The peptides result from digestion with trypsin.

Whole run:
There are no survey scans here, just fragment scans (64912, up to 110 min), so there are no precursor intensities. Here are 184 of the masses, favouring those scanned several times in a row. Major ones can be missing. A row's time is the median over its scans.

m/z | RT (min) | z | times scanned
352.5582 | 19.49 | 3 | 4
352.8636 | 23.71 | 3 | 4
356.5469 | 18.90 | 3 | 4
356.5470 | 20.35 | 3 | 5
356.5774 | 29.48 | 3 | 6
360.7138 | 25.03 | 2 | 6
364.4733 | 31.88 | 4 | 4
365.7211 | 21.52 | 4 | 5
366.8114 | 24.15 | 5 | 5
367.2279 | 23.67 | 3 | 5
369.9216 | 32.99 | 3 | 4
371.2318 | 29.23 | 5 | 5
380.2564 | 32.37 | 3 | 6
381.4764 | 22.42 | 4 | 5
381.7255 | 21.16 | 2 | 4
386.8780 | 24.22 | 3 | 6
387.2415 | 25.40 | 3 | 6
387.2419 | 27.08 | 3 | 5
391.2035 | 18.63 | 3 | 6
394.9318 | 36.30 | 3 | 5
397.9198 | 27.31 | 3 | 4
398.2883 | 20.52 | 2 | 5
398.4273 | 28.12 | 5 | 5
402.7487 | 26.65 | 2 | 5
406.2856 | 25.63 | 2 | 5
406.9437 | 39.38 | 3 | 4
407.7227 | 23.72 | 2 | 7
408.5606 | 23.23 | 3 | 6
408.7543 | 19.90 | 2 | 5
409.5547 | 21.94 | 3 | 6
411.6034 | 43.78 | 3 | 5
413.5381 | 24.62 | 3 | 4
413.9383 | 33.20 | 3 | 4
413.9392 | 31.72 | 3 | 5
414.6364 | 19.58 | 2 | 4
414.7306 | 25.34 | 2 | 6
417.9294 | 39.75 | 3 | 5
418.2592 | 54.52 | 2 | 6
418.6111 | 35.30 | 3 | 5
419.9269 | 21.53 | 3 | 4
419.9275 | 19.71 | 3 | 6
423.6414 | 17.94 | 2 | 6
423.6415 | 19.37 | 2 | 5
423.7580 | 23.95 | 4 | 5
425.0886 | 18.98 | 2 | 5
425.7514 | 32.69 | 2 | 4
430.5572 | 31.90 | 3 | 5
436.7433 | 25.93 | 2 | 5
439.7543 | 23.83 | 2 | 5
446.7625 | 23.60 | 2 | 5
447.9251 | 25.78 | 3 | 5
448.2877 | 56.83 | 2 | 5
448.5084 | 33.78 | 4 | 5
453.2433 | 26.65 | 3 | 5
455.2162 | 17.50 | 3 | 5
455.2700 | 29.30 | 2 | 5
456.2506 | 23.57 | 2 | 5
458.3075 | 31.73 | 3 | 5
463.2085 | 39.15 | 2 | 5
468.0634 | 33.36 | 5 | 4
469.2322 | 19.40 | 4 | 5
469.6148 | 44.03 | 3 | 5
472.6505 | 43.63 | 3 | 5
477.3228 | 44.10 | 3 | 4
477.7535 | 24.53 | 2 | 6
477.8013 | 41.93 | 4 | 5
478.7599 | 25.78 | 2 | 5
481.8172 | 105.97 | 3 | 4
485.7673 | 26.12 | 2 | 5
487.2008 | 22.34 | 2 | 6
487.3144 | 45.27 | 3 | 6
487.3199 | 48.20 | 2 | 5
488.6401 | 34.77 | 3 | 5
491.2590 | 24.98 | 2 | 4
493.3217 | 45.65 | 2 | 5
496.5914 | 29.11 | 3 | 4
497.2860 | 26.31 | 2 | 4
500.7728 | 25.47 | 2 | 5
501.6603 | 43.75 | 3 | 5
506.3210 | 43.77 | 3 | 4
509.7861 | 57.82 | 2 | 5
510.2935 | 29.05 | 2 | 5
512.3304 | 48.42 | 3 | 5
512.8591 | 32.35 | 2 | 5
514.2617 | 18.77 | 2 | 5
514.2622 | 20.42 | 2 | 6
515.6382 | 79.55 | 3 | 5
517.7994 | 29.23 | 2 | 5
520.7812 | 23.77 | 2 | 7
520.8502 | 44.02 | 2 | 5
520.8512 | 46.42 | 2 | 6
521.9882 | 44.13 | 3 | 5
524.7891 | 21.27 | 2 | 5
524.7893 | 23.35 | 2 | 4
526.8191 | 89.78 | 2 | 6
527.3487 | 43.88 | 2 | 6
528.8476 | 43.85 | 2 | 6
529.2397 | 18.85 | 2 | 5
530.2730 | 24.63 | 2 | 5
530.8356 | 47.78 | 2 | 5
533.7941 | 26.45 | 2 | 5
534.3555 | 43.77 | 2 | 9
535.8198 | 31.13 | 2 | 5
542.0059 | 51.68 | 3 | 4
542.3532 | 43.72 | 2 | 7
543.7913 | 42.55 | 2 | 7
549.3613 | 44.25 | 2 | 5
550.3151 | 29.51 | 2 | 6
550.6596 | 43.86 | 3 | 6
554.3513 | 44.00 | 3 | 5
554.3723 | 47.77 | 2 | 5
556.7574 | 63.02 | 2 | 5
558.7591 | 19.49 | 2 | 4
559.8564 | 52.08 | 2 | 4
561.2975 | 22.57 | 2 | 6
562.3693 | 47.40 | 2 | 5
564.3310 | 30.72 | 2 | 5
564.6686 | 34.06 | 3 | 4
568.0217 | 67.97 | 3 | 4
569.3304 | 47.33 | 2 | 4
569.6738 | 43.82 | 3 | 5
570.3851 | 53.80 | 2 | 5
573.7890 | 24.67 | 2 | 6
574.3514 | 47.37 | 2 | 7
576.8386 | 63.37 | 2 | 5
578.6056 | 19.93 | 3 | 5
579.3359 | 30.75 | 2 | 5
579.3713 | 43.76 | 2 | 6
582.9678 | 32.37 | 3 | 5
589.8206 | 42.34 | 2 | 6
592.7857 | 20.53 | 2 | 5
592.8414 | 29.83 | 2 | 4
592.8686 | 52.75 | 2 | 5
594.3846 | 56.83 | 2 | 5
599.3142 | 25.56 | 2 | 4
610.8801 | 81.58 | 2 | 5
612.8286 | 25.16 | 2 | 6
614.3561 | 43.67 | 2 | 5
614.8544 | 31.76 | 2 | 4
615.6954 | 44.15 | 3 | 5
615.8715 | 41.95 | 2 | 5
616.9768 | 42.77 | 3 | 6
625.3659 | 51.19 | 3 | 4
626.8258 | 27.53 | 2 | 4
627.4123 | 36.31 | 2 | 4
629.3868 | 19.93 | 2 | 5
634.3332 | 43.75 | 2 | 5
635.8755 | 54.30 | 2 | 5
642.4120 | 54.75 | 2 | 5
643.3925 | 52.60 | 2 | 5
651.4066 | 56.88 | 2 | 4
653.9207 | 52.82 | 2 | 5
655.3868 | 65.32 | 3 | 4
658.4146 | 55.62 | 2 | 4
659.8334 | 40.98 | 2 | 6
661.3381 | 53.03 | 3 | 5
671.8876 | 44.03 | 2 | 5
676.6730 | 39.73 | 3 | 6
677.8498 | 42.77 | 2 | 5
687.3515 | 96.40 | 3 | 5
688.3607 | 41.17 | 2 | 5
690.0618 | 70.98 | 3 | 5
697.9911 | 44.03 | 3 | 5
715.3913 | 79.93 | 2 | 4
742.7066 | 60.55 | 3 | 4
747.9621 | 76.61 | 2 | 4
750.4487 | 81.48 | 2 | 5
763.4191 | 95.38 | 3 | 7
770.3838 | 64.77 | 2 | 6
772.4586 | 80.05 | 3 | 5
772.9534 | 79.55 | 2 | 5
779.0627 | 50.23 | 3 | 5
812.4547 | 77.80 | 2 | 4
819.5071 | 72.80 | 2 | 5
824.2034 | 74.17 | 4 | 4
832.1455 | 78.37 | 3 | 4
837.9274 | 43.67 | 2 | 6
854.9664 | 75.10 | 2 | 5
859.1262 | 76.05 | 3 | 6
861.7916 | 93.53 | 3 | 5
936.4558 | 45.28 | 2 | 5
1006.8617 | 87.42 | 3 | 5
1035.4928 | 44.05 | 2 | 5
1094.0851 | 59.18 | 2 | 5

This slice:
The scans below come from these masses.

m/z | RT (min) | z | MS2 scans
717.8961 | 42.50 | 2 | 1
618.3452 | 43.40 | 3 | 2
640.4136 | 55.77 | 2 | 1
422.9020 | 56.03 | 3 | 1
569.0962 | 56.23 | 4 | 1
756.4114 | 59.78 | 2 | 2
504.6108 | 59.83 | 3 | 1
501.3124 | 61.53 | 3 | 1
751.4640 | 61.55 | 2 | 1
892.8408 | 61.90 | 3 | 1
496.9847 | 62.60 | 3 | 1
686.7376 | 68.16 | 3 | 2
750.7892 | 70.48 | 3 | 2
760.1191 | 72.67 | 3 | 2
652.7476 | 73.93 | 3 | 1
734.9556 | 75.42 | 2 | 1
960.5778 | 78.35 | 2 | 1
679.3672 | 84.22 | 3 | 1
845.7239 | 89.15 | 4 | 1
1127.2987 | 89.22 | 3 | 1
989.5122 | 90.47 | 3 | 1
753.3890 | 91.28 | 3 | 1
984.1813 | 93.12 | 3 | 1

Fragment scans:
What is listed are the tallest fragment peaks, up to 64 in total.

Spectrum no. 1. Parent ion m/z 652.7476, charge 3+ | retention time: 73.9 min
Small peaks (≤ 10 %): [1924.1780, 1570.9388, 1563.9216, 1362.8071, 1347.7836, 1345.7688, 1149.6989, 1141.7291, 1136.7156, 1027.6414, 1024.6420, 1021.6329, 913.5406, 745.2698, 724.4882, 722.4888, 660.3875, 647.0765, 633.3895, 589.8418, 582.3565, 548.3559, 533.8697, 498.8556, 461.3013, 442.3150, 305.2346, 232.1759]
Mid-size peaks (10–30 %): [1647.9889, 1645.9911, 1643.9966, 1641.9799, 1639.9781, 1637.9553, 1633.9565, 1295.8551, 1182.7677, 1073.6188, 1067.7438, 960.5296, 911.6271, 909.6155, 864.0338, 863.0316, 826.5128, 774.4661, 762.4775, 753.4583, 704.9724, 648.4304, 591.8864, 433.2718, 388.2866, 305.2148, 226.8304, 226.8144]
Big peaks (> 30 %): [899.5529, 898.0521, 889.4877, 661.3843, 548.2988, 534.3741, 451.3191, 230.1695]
Sequence: [+304.2071]-QDIIDALK[+304.2071]K[+304.2071], 99%
Labelled peaks: {"b2": 548.2988, "y4^2": 534.3741, "y1": 451.3191, "b5": 889.4877, "b3": 661.3843, "whole tag": 305.2148, "b6": 960.5296, "y8^2": 762.4775, "b1": 433.2718, "b4": 774.4661, "y7^2": 704.9724, "y6^2": 648.4304, "b8^2": 753.4583, "y5": 1182.7677, "y4": 1067.7438, "y6": 1295.8551, "b7": 1073.6188, "y5^2": 591.8864, "precursor-17^3": 647.0765, "a3": 633.3895, "y2^2": 442.3150, "y3^2": 498.8556}

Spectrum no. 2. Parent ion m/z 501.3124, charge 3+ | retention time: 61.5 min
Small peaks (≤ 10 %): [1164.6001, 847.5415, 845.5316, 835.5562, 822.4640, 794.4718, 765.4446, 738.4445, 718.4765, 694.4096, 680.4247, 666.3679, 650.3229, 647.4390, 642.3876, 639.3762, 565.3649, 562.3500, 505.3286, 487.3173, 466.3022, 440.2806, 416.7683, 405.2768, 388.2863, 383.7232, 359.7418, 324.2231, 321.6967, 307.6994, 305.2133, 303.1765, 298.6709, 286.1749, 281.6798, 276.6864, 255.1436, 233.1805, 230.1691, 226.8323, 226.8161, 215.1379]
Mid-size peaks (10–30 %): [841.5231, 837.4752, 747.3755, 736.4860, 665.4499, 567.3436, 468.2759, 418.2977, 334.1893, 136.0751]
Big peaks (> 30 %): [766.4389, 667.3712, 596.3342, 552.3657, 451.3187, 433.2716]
Sequence: [+304.2071]-QYAVALTK[+304.2071], 99%
Labelled peaks: {"b3": 667.3712, "b2": 596.3342, "y2": 552.3657, "y1": 451.3187, "b1": 433.2716, "b4": 766.4389, "b5": 837.4752, "y3": 665.4499, "Y immonium": 136.0751, "y4": 736.4860, "whole tag": 305.2133, "a3": 639.3762, "y4-18": 718.4765, "a4": 738.4445, "y3-18": 647.4390, "y3-18^2": 324.2231, "y4-18^2": 359.7418, "a1": 405.2768, "LT internal": 215.1379, "y5": 835.5562, "y2^2": 276.6864, "ALT internal": 286.1749}

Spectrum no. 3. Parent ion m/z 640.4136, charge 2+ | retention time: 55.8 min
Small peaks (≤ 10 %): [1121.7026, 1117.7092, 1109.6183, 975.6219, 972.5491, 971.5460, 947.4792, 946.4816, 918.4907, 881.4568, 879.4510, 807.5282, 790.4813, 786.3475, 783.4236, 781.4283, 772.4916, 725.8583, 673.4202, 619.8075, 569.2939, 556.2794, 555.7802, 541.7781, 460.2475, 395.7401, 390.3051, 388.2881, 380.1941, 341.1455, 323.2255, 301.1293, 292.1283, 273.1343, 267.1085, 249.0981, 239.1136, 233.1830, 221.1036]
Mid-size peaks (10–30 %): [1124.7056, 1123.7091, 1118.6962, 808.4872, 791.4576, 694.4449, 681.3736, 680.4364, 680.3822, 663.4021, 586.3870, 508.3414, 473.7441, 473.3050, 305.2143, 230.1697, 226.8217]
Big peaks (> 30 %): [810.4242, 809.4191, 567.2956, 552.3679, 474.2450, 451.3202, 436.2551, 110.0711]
Sequence: [+304.2071]-PAISVGK[+304.2071], 70% / anything else, 30%
Labelled peaks: {"y1": 451.3202, "whole tag": 305.2143, "y2": 508.3414, "y4": 694.4449, "b2": 473.3050, "b3": 586.3870, "b4": 673.4202, "b5": 772.4916, "y5": 807.5282}
Likely interfering peptide: [+304.2071]-MMLEHYQQTK[+304.2071] [z=3] - y2 552.3679, b2 567.2956, b3 680.3822, y4 808.4872, b4 809.4191, b5 946.4816, y5 971.5460

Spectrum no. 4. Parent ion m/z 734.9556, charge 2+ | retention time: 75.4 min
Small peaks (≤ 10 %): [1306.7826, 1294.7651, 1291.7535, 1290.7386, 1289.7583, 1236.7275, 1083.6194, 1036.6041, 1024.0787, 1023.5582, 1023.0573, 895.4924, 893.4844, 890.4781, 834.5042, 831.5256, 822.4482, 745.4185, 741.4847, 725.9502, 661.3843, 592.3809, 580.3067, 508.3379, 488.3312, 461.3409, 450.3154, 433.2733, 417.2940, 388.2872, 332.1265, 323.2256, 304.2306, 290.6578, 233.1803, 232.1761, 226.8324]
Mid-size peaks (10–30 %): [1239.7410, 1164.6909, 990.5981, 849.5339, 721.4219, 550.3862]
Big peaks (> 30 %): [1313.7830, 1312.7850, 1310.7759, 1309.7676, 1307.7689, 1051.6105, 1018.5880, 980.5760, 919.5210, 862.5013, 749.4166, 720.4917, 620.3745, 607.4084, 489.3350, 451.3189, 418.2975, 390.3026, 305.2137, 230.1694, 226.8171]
Sequence: [+304.2071]-IAMELGVK[+304.2071], 99%
Labelled peaks: {"b1": 418.2975, "y1": 451.3189, "b4": 749.4166, "y3": 607.4084, "b2": 489.3350, "y7": 1051.6105, "b5": 862.5013, "b6": 919.5210, "b7": 1018.5880, "y4": 720.4917, "a1": 390.3026, "b3": 620.3745, "whole tag": 305.2137, "y6": 980.5760, "y5": 849.5339, "y2": 550.3862, "a4": 721.4219, "a7": 990.5981, "a5": 834.5042, "y5-18": 831.5256, "precursor-18^2": 725.9502, "AME internal": 332.1265, "a3": 592.3809, "a2": 461.3409}

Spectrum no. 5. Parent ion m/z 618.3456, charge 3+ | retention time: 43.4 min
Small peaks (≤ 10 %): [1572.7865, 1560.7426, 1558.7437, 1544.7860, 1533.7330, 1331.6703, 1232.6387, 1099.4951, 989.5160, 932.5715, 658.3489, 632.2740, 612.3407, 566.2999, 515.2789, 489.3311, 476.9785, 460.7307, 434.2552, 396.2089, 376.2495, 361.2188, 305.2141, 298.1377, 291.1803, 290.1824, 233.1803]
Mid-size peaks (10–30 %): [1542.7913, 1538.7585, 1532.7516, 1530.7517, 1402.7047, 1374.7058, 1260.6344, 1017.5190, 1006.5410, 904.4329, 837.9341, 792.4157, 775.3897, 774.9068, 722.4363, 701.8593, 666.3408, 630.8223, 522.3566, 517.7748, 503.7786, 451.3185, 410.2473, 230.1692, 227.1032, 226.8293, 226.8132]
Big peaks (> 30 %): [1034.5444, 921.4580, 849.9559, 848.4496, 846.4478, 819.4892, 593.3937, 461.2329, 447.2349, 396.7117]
Sequence: [+304.2071]-ERSDEIPEAAK[+304.2071], 99%
Labelled peaks: {"b5^2": 461.2329, "b4^2": 396.7117, "y5": 819.4892, "b5": 921.4580, "y3": 593.3937, "b6": 1034.5444, "b8^2": 630.8223, "y2": 522.3566, "b9^2": 666.3408, "b6^2": 517.7748, "y1": 451.3185, "b5-17": 904.4329, "y5^2": 410.2473, "y4": 722.4363, "b8": 1260.6344, "b4": 792.4157, "b10^2": 701.8593, "PE internal": 227.1032, "a6": 1006.5410, "b6-17": 1017.5190, "b4-17": 775.3897, "b10": 1402.7047, "b7^2": 566.2999, "whole tag": 305.2141, "PEA internal": 298.1377, "y6": 932.5715, "b1": 434.2552, "a8": 1232.6387, "precursor-18^3": 612.3407, "b9": 1331.6703}

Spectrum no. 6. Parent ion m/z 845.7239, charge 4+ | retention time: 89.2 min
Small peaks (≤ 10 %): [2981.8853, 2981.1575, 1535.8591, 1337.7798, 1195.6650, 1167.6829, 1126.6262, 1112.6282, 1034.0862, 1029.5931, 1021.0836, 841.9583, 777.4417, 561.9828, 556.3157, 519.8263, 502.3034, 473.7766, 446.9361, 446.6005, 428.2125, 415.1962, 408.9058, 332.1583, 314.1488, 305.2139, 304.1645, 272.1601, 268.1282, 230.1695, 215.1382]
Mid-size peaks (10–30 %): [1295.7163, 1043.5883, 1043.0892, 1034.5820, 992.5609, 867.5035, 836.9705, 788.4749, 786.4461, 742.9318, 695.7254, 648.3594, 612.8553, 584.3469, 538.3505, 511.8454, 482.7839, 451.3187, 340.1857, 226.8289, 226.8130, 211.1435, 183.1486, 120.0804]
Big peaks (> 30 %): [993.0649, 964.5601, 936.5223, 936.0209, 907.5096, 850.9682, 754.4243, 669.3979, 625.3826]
Sequence: [+304.2071]-TEK[+304.2071]AEGLFSELGLTPSFPLESSK[+304.2071], 99%
Labelled peaks: {"b12^2 isotope": 936.5223, "b12^2": 936.0209, "b10^2": 850.9682, "y6": 964.5601, "y3": 625.3826, "b7^2": 669.3979, "b13^2 isotope": 993.0649, "y4": 754.4243, "b11^2": 907.5096, "y6^2": 482.7839, "b8^2": 742.9318, "b14^2 isotope": 1043.5883, "y1": 451.3187, "y2": 538.3505, "b13^2": 992.5609, "b6^2": 612.8553, "b9^2": 786.4461, "y9": 1295.7163, "b14^2": 1043.0892, "PL internal": 211.1435, "y5": 867.5035, "b14-17^2": 1034.5820, "F immonium": 120.0804, "PL-28 internal": 183.1486, "y9^2": 648.3594, "PLE internal": 340.1857, "b5^2": 584.3469, "b10-18^2": 841.9583, "b9-18^2": 777.4417, "b14-18^2": 1034.0862, "PSF-18 internal": 314.1488, "y7^2": 556.3157, "whole tag": 305.2139, "GLT internal": 272.1601, "b5": 1167.6829, "b7": 1337.7798, "LT internal": 215.1382, "y6-18^2": 473.7766, "PSF internal": 332.1583, "b4^2": 519.8263}

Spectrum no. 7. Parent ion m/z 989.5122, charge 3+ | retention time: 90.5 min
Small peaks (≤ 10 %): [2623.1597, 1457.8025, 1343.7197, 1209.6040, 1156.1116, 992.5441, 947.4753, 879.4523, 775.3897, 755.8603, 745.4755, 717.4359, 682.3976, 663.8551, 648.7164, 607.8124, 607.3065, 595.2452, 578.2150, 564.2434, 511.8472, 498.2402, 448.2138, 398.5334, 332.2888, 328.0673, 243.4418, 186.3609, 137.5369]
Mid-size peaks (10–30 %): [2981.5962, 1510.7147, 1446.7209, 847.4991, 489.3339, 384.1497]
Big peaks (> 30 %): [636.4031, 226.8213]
Sequence: [+304.2071]-AIFPNPNGDLLPGM[+15.9949]YVTALVDEGSR, 90%
Labelled peaks: {"b3": 636.4031, "b5": 847.4991, "y14-64": 1446.7209, "PNGD internal": 384.1497, "b2": 489.3339, "y14": 1510.7147, "y4": 448.2138, "PNPNGD internal": 595.2452, "y9": 947.4753, "y14^2": 755.8603, "y11": 1209.6040, "PGM[+15.9949]YV internal": 564.2434, "y7": 775.3897, "b10": 1343.7197}

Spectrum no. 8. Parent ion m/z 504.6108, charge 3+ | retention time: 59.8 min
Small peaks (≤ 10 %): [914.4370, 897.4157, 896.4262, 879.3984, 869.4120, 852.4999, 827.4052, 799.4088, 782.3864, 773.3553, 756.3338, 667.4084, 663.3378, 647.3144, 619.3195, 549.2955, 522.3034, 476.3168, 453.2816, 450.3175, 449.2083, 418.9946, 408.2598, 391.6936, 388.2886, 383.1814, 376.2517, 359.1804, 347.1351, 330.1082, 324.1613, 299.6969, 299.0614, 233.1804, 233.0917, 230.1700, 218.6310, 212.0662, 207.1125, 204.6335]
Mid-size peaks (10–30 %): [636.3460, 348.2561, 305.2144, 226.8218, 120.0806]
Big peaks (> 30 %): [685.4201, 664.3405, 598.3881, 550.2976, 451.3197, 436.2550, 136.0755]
Sequence: [+304.2071]-MNNYSFK[+304.2071], 99%
Labelled peaks: {"b3": 664.3405, "Y immonium": 136.0755, "y1": 451.3197, "b2": 550.2976, "y2": 598.3881, "y3": 685.4201, "b1": 436.2550, "F immonium": 120.0806, "a3": 636.3460, "whole tag": 305.2144, "b5-18": 896.4262, "b3-17": 647.3144, "a1": 408.2598, "a2": 522.3034, "a4": 799.4088, "b4": 827.4052, "y2^2": 299.6969, "b5": 914.4370, "y3-18": 667.4084, "b5-17": 897.4157}

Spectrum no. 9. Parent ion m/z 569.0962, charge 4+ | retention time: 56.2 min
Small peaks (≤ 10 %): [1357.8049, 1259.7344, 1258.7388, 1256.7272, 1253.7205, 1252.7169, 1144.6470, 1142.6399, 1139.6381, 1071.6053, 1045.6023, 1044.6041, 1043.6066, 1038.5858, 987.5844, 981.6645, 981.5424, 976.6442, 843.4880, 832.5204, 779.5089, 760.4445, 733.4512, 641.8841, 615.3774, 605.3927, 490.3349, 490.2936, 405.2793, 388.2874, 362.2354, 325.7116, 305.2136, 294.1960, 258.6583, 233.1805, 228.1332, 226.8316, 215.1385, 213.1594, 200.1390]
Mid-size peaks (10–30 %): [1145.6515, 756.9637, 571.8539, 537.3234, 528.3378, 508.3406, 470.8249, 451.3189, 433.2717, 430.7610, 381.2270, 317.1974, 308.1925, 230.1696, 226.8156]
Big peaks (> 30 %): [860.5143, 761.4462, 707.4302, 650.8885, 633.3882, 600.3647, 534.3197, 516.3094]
Sequence: [+304.2071]-GATVQVITGSDK[+304.2071]GK[+304.2071], 99%
Labelled peaks: {"b5": 761.4462, "b3": 534.3197, "y7^2": 650.8885, "y6^2": 600.3647, "b4": 633.3882, "y8^2": 707.4302, "b3-18": 516.3094, "b6": 860.5143, "y2": 508.3406, "y3^2": 470.8249, "y5^2": 571.8539, "b2": 433.2717, "y4^2": 528.3378, "y9^2": 756.9637, "y1": 451.3189, "whole tag": 305.2136, "b4-18": 615.3774, "a4": 605.3927, "VQ internal": 228.1332, "a5": 733.4512, "y7-18^2": 641.8841, "b1": 362.2354, "IT internal": 215.1385, "a6": 832.5204, "VQ-28 internal": 200.1390, "b6-17": 843.4880, "VI internal": 213.1594, "a2": 405.2793}

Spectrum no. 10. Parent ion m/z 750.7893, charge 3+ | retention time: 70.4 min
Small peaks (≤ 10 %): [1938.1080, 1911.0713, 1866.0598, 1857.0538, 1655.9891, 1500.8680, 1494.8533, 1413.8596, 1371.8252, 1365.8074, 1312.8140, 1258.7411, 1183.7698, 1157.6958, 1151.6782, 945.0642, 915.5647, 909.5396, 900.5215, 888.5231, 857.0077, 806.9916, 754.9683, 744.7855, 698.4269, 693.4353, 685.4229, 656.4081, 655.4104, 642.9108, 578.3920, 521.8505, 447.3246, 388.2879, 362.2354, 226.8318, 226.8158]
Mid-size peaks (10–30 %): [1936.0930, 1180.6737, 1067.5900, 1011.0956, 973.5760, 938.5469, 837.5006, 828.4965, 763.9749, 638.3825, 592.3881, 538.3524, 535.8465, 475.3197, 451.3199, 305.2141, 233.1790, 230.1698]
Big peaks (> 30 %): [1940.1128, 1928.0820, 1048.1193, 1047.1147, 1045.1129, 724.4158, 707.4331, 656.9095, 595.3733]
Sequence: [+304.2071]-GIYK[+304.2071]LETIEGSK[+304.2071], 99%
Labelled peaks: {"y3": 595.3733, "y4": 724.4158, "b6^2": 656.9095, "b7^2": 707.4331, "b9^2": 828.4965, "y6": 938.5469, "b4^2": 535.8465, "y7": 1067.5900, "y1": 451.3199, "y5": 837.5006, "y8": 1180.6737, "b2": 475.3197, "b8^2": 763.9749, "whole tag": 305.2141, "b5^2": 592.3881, "b3": 638.3825, "y2": 538.3524, "precursor-18^3": 744.7855, "b1": 362.2354, "y10^2": 888.5231, "b10^2": 857.0077, "b8-18^2": 754.9683, "b11^2": 900.5215, "b7-18^2": 698.4269, "y9^2": 806.9916, "b6": 1312.8140, "a2": 447.3246, "y11^2": 945.0642, "b9": 1655.9891, "b7": 1413.8596, "b5": 1183.7698}

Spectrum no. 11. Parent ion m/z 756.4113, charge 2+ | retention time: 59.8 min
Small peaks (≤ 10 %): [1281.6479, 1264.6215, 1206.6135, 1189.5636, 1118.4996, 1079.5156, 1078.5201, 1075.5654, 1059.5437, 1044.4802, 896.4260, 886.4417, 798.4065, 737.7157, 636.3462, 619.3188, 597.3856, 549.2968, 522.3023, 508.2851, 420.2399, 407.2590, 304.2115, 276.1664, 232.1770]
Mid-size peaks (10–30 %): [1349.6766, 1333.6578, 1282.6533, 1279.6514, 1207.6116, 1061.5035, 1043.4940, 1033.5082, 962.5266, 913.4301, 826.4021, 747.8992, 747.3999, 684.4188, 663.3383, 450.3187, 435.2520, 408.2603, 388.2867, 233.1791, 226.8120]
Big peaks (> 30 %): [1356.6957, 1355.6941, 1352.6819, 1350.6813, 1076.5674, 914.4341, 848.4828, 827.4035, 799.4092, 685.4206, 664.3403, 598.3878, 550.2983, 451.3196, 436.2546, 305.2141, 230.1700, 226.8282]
The same neutral mass as scan 8, at another charge and at about the same time. Recurring here: that scan's b1, b2, b3, b4, b5, y1, y2 and y3.
Sequence: [+304.2071]-MNNYSFK[+304.2071], 99%
Labelled peaks: {"y3": 685.4206, "y1": 451.3196, "b1": 436.2546, "b4": 827.4035, "b3": 664.3403, "y2": 598.3878, "b5": 914.4341, "whole tag": 305.2141, "y6": 1076.5674, "b2": 550.2983, "y4": 848.4828, "a4": 799.4092, "precursor-17^2": 747.8992, "b6": 1061.5035, "precursor-18^2": 747.3999, "a1": 408.2603, "b6-18": 1043.4940, "a6": 1033.5082, "y5": 962.5266, "b5-18": 896.4260, "a3": 636.3462, "a5": 886.4417, "y6-17": 1059.5437, "a2": 522.3023, "b6-17": 1044.4802}

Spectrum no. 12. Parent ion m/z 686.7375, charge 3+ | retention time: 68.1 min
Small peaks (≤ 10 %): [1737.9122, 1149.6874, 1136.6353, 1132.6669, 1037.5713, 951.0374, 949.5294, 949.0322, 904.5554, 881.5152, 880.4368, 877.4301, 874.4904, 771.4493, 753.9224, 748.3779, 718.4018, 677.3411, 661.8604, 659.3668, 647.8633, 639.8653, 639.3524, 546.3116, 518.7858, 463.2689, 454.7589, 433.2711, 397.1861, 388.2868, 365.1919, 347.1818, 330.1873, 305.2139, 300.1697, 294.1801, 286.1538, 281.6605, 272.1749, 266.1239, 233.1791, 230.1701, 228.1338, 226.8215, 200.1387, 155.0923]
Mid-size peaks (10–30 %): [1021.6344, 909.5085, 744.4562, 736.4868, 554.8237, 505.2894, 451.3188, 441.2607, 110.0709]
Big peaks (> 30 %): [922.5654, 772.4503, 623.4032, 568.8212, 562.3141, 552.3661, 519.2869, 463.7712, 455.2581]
Sequence: [+304.2071]-QEPLHQVWLATK[+304.2071], 99%
Labelled peaks: {"b6^2": 519.2869, "b4": 772.4503, "b5^2": 455.2581, "y3": 623.4032, "b7^2": 568.8212, "y2": 552.3661, "b2": 562.3141, "y5": 922.5654, "y4": 736.4868, "H immonium": 110.0709, "y1": 451.3188, "a4": 744.4562, "b5": 909.5085, "y6": 1021.6344, "HQ internal": 266.1239, "b1": 433.2711, "b9^2": 718.4018, "b3": 659.3668, "b8^2": 661.8604, "a5": 881.5152, "HQV internal": 365.1919, "b10^2": 753.9224, "whole tag": 305.2139, "y7": 1149.6874, "b6": 1037.5713, "QV internal": 228.1338, "b7": 1136.6353, "QV-28 internal": 200.1387, "y7-17": 1132.6669, "WL-28 internal": 272.1749, "VW internal": 286.1538, "y5-18": 904.5554, "WL internal": 300.1697}

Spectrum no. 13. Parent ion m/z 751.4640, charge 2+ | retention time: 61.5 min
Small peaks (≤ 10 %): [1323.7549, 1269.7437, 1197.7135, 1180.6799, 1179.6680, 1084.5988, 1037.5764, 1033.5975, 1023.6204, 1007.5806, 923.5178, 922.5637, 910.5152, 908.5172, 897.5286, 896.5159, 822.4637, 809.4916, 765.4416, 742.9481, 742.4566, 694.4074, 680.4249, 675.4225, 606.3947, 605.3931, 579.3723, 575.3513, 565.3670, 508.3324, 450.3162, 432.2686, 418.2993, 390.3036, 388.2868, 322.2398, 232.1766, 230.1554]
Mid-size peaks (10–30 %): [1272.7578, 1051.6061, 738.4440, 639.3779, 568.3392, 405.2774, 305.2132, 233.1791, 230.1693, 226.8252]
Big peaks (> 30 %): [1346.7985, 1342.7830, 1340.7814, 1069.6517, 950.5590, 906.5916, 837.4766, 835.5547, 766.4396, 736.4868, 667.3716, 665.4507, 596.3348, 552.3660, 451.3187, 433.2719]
Same neutral mass as scan 2, at another charge and at about the same time. Recurring here: that scan's b3, b4, b5, y1, y2, y3, y4 and y5.
Sequence: [+304.2071]-QYAVALTK[+304.2071], 99%
Labelled peaks: {"b4": 766.4396, "b3": 667.3716, "b5": 837.4766, "y4": 736.4868, "b1": 433.2719, "b2": 596.3348, "y2": 552.3660, "y1": 451.3187, "b6": 950.5590, "y3": 665.4507, "y7": 1069.6517, "y5": 835.5547, "y6": 906.5916, "whole tag": 305.2132, "b7": 1051.6061, "a1": 405.2774, "a2": 568.3392, "a4": 738.4440, "a3": 639.3779, "precursor-18^2": 742.4566, "precursor-17^2": 742.9481, "a6": 922.5637, "b7-18": 1033.5975}

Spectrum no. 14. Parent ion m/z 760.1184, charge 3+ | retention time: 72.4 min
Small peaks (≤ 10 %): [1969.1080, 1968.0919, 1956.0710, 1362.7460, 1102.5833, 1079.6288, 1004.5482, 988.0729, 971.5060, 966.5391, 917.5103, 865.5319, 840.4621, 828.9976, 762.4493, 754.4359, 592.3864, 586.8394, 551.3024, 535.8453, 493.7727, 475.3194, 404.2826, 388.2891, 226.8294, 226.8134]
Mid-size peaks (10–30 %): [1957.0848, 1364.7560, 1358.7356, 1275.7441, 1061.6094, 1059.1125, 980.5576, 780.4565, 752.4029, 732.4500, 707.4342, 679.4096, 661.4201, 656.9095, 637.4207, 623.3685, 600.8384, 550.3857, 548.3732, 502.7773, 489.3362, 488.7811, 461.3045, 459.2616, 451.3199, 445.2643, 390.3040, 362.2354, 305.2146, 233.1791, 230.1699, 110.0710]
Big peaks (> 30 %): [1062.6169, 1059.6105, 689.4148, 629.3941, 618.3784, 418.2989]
Sequence: [+304.2071]-GIYK[+304.2071]LETIEGS[+27.9949]K[+304.2071], 40% / anything else, 60%
Labelled peaks: {"y1": 451.3199, "whole tag": 305.2146, "y3": 623.3685, "b6^2": 656.9095, "y4": 752.4029, "b7^2": 707.4342, "b1": 362.2354, "b4^2": 535.8453, "y6": 966.5391, "b2": 475.3194, "b5^2": 592.3864}

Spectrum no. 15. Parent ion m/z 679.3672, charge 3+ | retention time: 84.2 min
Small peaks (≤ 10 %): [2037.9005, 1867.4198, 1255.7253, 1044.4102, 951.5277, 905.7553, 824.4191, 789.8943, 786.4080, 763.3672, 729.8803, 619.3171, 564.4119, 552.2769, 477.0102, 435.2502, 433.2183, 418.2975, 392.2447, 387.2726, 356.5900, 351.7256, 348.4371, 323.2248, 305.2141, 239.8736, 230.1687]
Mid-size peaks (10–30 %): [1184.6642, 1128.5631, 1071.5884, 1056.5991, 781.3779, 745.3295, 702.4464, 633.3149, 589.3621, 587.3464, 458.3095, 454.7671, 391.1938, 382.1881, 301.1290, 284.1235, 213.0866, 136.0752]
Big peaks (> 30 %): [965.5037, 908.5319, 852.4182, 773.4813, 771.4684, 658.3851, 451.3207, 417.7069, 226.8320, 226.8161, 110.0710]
Sequence: [+304.2071]-SC[+57.0215]QTALYHIAEALVR, 99%
Labelled peaks: {"y7": 771.4684, "y6": 658.3851, "b5": 852.4182, "y8": 908.5319, "b6": 965.5037, "H immonium": 110.0710, "b7": 1128.5631, "Y immonium": 136.0752, "y8^2": 454.7671, "y9": 1071.5884, "b8^2": 633.3149, "y10": 1184.6642, "b4": 781.3779, "y4": 458.3095, "y5": 587.3464, "YH internal": 301.1290, "b2": 552.2769, "b4-18": 763.3672, "whole tag": 305.2141, "b11^2": 789.8943, "y11": 1255.7253, "b1": 392.2447, "a5": 824.4191, "y3": 387.2726}

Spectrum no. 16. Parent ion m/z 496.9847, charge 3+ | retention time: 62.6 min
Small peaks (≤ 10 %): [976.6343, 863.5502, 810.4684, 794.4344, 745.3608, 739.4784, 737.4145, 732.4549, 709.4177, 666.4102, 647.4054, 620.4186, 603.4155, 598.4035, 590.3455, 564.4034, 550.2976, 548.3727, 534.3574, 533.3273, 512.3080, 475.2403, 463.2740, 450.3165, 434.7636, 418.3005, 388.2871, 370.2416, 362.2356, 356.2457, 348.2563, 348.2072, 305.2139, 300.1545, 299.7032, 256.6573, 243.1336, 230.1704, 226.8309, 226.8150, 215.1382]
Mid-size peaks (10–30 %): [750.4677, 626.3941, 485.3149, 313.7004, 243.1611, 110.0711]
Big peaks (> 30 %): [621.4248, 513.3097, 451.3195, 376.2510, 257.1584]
Sequence: [+304.2071]-AHILEGLK[+304.2071], 99%
Labelled peaks: {"b2": 513.3097, "b2^2": 257.1584, "y1": 451.3195, "b1": 376.2510, "y3": 621.4248, "b3^2": 313.7004, "y4": 750.4677, "a2": 485.3149, "H immonium": 110.0711, "b3": 626.3941, "y5": 863.5502, "y2": 564.4034, "whole tag": 305.2139, "y4-18": 732.4549, "b4^2": 370.2416, "a3": 598.4035, "a1": 348.2563, "b6^2": 463.2740, "LE internal": 243.1336, "b5^2": 434.7636, "LEG internal": 300.1545, "LE-28 internal": 215.1382, "b4": 739.4784, "y3-18": 603.4155, "y6": 976.6343}

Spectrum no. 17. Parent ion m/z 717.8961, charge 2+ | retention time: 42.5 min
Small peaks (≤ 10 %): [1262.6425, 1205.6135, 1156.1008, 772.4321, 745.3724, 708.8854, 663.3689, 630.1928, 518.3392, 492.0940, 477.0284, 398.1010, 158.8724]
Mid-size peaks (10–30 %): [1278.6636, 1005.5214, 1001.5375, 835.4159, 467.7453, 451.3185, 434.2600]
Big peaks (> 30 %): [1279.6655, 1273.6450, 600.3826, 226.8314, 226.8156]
Sequence: [+304.2071]-ETQGDVALAAR, 75% / anything else, 25%
Labelled peaks: {"y6": 600.3826, "b5": 835.4159, "y10": 1001.5375, "b1": 434.2600, "b7": 1005.5214, "precursor-18^2": 708.8854, "y8": 772.4321, "b3": 663.3689}

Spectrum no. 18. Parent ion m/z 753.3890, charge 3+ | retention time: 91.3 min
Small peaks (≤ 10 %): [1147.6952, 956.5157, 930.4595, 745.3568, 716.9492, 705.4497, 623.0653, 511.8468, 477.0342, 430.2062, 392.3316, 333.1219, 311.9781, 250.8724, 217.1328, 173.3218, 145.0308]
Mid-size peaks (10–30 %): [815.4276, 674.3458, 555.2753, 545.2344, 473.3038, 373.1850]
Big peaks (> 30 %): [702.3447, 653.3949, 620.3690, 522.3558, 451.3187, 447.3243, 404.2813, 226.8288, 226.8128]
Sequence: [+304.2071]-VC[+47.9847]FIDPFQGM[+15.9949]VMAK[+304.2071], 90%
Labelled peaks: {"b1": 404.2813, "y2": 522.3558, "y3": 653.3949, "y1": 451.3187, "b3": 702.3447, "b2": 555.2753, "PFQ internal": 373.1850, "a3": 674.3458, "b4": 815.4276, "PFQG internal": 430.2062, "b5": 930.4595, "y6": 956.5157, "QGM[+15.9949] internal": 333.1219}

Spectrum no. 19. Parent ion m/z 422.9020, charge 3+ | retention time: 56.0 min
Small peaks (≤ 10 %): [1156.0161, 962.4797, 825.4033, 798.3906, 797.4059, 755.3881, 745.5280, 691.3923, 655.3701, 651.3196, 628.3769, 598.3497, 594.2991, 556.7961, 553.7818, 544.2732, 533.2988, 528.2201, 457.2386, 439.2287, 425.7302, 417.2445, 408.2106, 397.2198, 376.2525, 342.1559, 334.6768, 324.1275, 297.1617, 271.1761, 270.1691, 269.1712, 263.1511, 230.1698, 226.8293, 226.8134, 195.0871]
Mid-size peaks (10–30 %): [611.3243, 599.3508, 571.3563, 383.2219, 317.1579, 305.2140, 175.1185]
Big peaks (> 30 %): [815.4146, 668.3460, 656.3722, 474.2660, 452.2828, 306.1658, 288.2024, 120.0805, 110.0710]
Sequence: [+304.2071]-FFGHGELR, 99%
Labelled peaks: {"y4": 474.2660, "b1": 452.2828, "H immonium": 110.0710, "b3": 656.3722, "y2": 288.2024, "F immonium": 120.0805, "y5^2": 306.1658, "y6": 668.3460, "y7": 815.4146, "b2": 599.3508, "y5": 611.3243, "y1": 175.1185, "whole tag": 305.2140, "a2": 571.3563, "GH internal": 195.0871, "y2-17": 271.1761, "y3": 417.2445, "y7^2": 408.2106, "y6^2": 334.6768, "b5^2": 425.7302, "y4-17": 457.2386, "HGE internal": 324.1275, "a3": 628.3769, "b4^2": 397.2198, "FGH internal": 342.1559, "y5-17": 594.2991, "y6-17": 651.3196, "y7-17": 798.3906, "y7-18": 797.4059, "y5-18^2": 297.1617}

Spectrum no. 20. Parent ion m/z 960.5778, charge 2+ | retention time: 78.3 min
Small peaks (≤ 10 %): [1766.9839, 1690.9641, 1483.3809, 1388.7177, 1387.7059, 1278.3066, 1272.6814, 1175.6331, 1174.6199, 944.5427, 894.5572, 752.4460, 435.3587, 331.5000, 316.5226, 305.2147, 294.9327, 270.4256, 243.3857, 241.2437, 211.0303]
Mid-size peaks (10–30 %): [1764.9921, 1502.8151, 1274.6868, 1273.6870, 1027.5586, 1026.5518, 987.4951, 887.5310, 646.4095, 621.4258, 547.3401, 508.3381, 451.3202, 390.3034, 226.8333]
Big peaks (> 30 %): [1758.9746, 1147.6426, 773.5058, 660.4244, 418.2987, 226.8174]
Sequence: [+304.2071]-IELLPYHELGK[+304.2071], 99%
Labelled peaks: {"y7": 1147.6426, "b1": 418.2987, "b4": 773.5058, "b3": 660.4244, "y1": 451.3202, "b2": 547.3401, "a1": 390.3034, "y5": 887.5310, "y2": 508.3381, "y3": 621.4258, "whole tag": 305.2147}

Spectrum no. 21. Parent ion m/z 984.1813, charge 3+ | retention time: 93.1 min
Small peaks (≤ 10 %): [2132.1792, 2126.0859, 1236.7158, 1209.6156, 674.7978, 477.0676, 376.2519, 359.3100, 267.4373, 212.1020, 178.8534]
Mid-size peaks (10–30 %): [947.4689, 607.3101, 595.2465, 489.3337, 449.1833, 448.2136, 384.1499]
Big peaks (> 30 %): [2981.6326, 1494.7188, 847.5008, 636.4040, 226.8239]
Against scan 7, this peptide measures about 15.99 Da lighter. The peaks in common include that scan's b2, b3, b5, y4, y9 and y11. Shifted by that mass: scan 7's y14 to 1494.7188.
Sequence: [+304.2071]-AIFPNPNGDLLPGMYVTALVDEGSR, 90%
Labelled peaks: {"y14": 1494.7188, "b3": 636.4040, "b5": 847.5008, "b2": 489.3337, "PNGD internal": 384.1499, "y4": 448.2136, "y9": 947.4689, "PGMY internal": 449.1833, "PNPNGD internal": 595.2465, "y11": 1209.6156, "b1": 376.2519, "PN internal": 212.1020}

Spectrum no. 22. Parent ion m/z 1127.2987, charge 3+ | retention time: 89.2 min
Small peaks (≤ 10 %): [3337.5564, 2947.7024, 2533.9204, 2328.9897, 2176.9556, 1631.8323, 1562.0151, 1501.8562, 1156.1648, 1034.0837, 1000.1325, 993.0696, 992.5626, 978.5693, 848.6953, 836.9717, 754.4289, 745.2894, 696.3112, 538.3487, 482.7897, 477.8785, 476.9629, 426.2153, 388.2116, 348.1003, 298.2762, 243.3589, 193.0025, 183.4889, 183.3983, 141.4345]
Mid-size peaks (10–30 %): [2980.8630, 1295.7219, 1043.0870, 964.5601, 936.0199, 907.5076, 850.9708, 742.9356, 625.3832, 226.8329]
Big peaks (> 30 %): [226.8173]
The same neutral mass as scan 6, at another charge and at about the same time. Shared peaks include scan 6's b13^2, b14^2, y2, y3, y4, y6, y6^2 and y9.
Sequence: [+304.2071]-TEK[+304.2071]AEGLFSELGLTPSFPLESSK[+304.2071], 90%
Labelled peaks: {"b12^2": 936.0199, "y6": 964.5601, "y9": 1295.7219, "b10^2": 850.9708, "b14^2": 1043.0870, "b11^2": 907.5076, "y3": 625.3832, "b8^2": 742.9356, "b14-18^2": 1034.0837, "b13^2 isotope": 993.0696, "y4": 754.4289, "y2": 538.3487, "y6^2": 482.7897, "b13^2": 992.5626}

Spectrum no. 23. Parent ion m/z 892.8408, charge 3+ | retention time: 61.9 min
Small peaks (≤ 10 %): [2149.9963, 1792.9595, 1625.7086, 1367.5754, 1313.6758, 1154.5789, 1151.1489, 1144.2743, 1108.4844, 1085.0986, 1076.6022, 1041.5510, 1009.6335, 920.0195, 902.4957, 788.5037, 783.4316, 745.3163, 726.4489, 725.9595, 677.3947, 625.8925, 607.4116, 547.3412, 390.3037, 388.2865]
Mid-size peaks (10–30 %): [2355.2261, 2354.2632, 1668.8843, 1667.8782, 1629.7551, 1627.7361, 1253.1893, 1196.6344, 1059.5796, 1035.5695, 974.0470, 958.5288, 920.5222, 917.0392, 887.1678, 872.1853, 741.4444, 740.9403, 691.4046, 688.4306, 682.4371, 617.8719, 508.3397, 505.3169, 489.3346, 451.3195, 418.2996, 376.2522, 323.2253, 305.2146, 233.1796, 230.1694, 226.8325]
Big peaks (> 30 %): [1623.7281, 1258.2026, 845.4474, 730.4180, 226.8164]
Sequence: [+304.2071]-SAGGK[+304.2071]PQFVHTLN[+0.9840]GSALAVGR, 90%
Labelled peaks: {"y8": 730.4180, "y9": 845.4474, "b9^2 isotope": 741.4444, "b8^2": 691.4046, "precursor-17^3": 887.1678, "whole tag": 305.2146, "y11": 1059.5796, "b9^2": 740.9403, "y16 isotope": 1668.8843, "b5^2": 505.3169, "y12": 1196.6344, "y16": 1667.8782, "b7^2": 617.8719, "b13^2": 974.0470, "y10": 958.5288, "b5": 1009.6335}

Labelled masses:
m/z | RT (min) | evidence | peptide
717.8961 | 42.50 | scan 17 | [+304.2071]-ETQGDVALAAR (uncertain)
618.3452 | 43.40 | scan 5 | [+304.2071]-ERSDEIPEAAK[+304.2071]
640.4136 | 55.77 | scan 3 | [+304.2071]-PAISVGK[+304.2071] (uncertain)
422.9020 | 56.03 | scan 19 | [+304.2071]-FFGHGELR
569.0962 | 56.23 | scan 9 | [+304.2071]-GATVQVITGSDK[+304.2071]GK[+304.2071]
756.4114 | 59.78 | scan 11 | [+304.2071]-MNNYSFK[+304.2071]
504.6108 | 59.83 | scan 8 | [+304.2071]-MNNYSFK[+304.2071]
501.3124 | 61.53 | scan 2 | [+304.2071]-QYAVALTK[+304.2071]
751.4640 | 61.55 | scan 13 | [+304.2071]-QYAVALTK[+304.2071]
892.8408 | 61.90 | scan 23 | [+304.2071]-SAGGK[+304.2071]PQFVHTLN[+0.9840]GSALAVGR
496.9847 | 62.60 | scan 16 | [+304.2071]-AHILEGLK[+304.2071]
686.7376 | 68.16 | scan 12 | [+304.2071]-QEPLHQVWLATK[+304.2071]
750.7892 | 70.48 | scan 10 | [+304.2071]-GIYK[+304.2071]LETIEGSK[+304.2071]
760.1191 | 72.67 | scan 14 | [+304.2071]-GIYK[+304.2071]LETIEGS[+27.9949]K[+304.2071] (only a guess)
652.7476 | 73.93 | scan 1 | [+304.2071]-QDIIDALK[+304.2071]K[+304.2071]
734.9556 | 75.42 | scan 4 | [+304.2071]-IAMELGVK[+304.2071]
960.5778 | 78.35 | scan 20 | [+304.2071]-IELLPYHELGK[+304.2071]
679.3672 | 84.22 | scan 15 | [+304.2071]-SC[+57.0215]QTALYHIAEALVR
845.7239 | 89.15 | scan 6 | [+304.2071]-TEK[+304.2071]AEGLFSELGLTPSFPLESSK[+304.2071]
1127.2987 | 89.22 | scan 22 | [+304.2071]-TEK[+304.2071]AEGLFSELGLTPSFPLESSK[+304.2071]
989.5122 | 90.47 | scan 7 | [+304.2071]-AIFPNPNGDLLPGM[+15.9949]YVTALVDEGSR
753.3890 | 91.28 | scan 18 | [+304.2071]-VC[+47.9847]FIDPFQGM[+15.9949]VMAK[+304.2071]
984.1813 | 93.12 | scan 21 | [+304.2071]-AIFPNPNGDLLPGMYVTALVDEGSR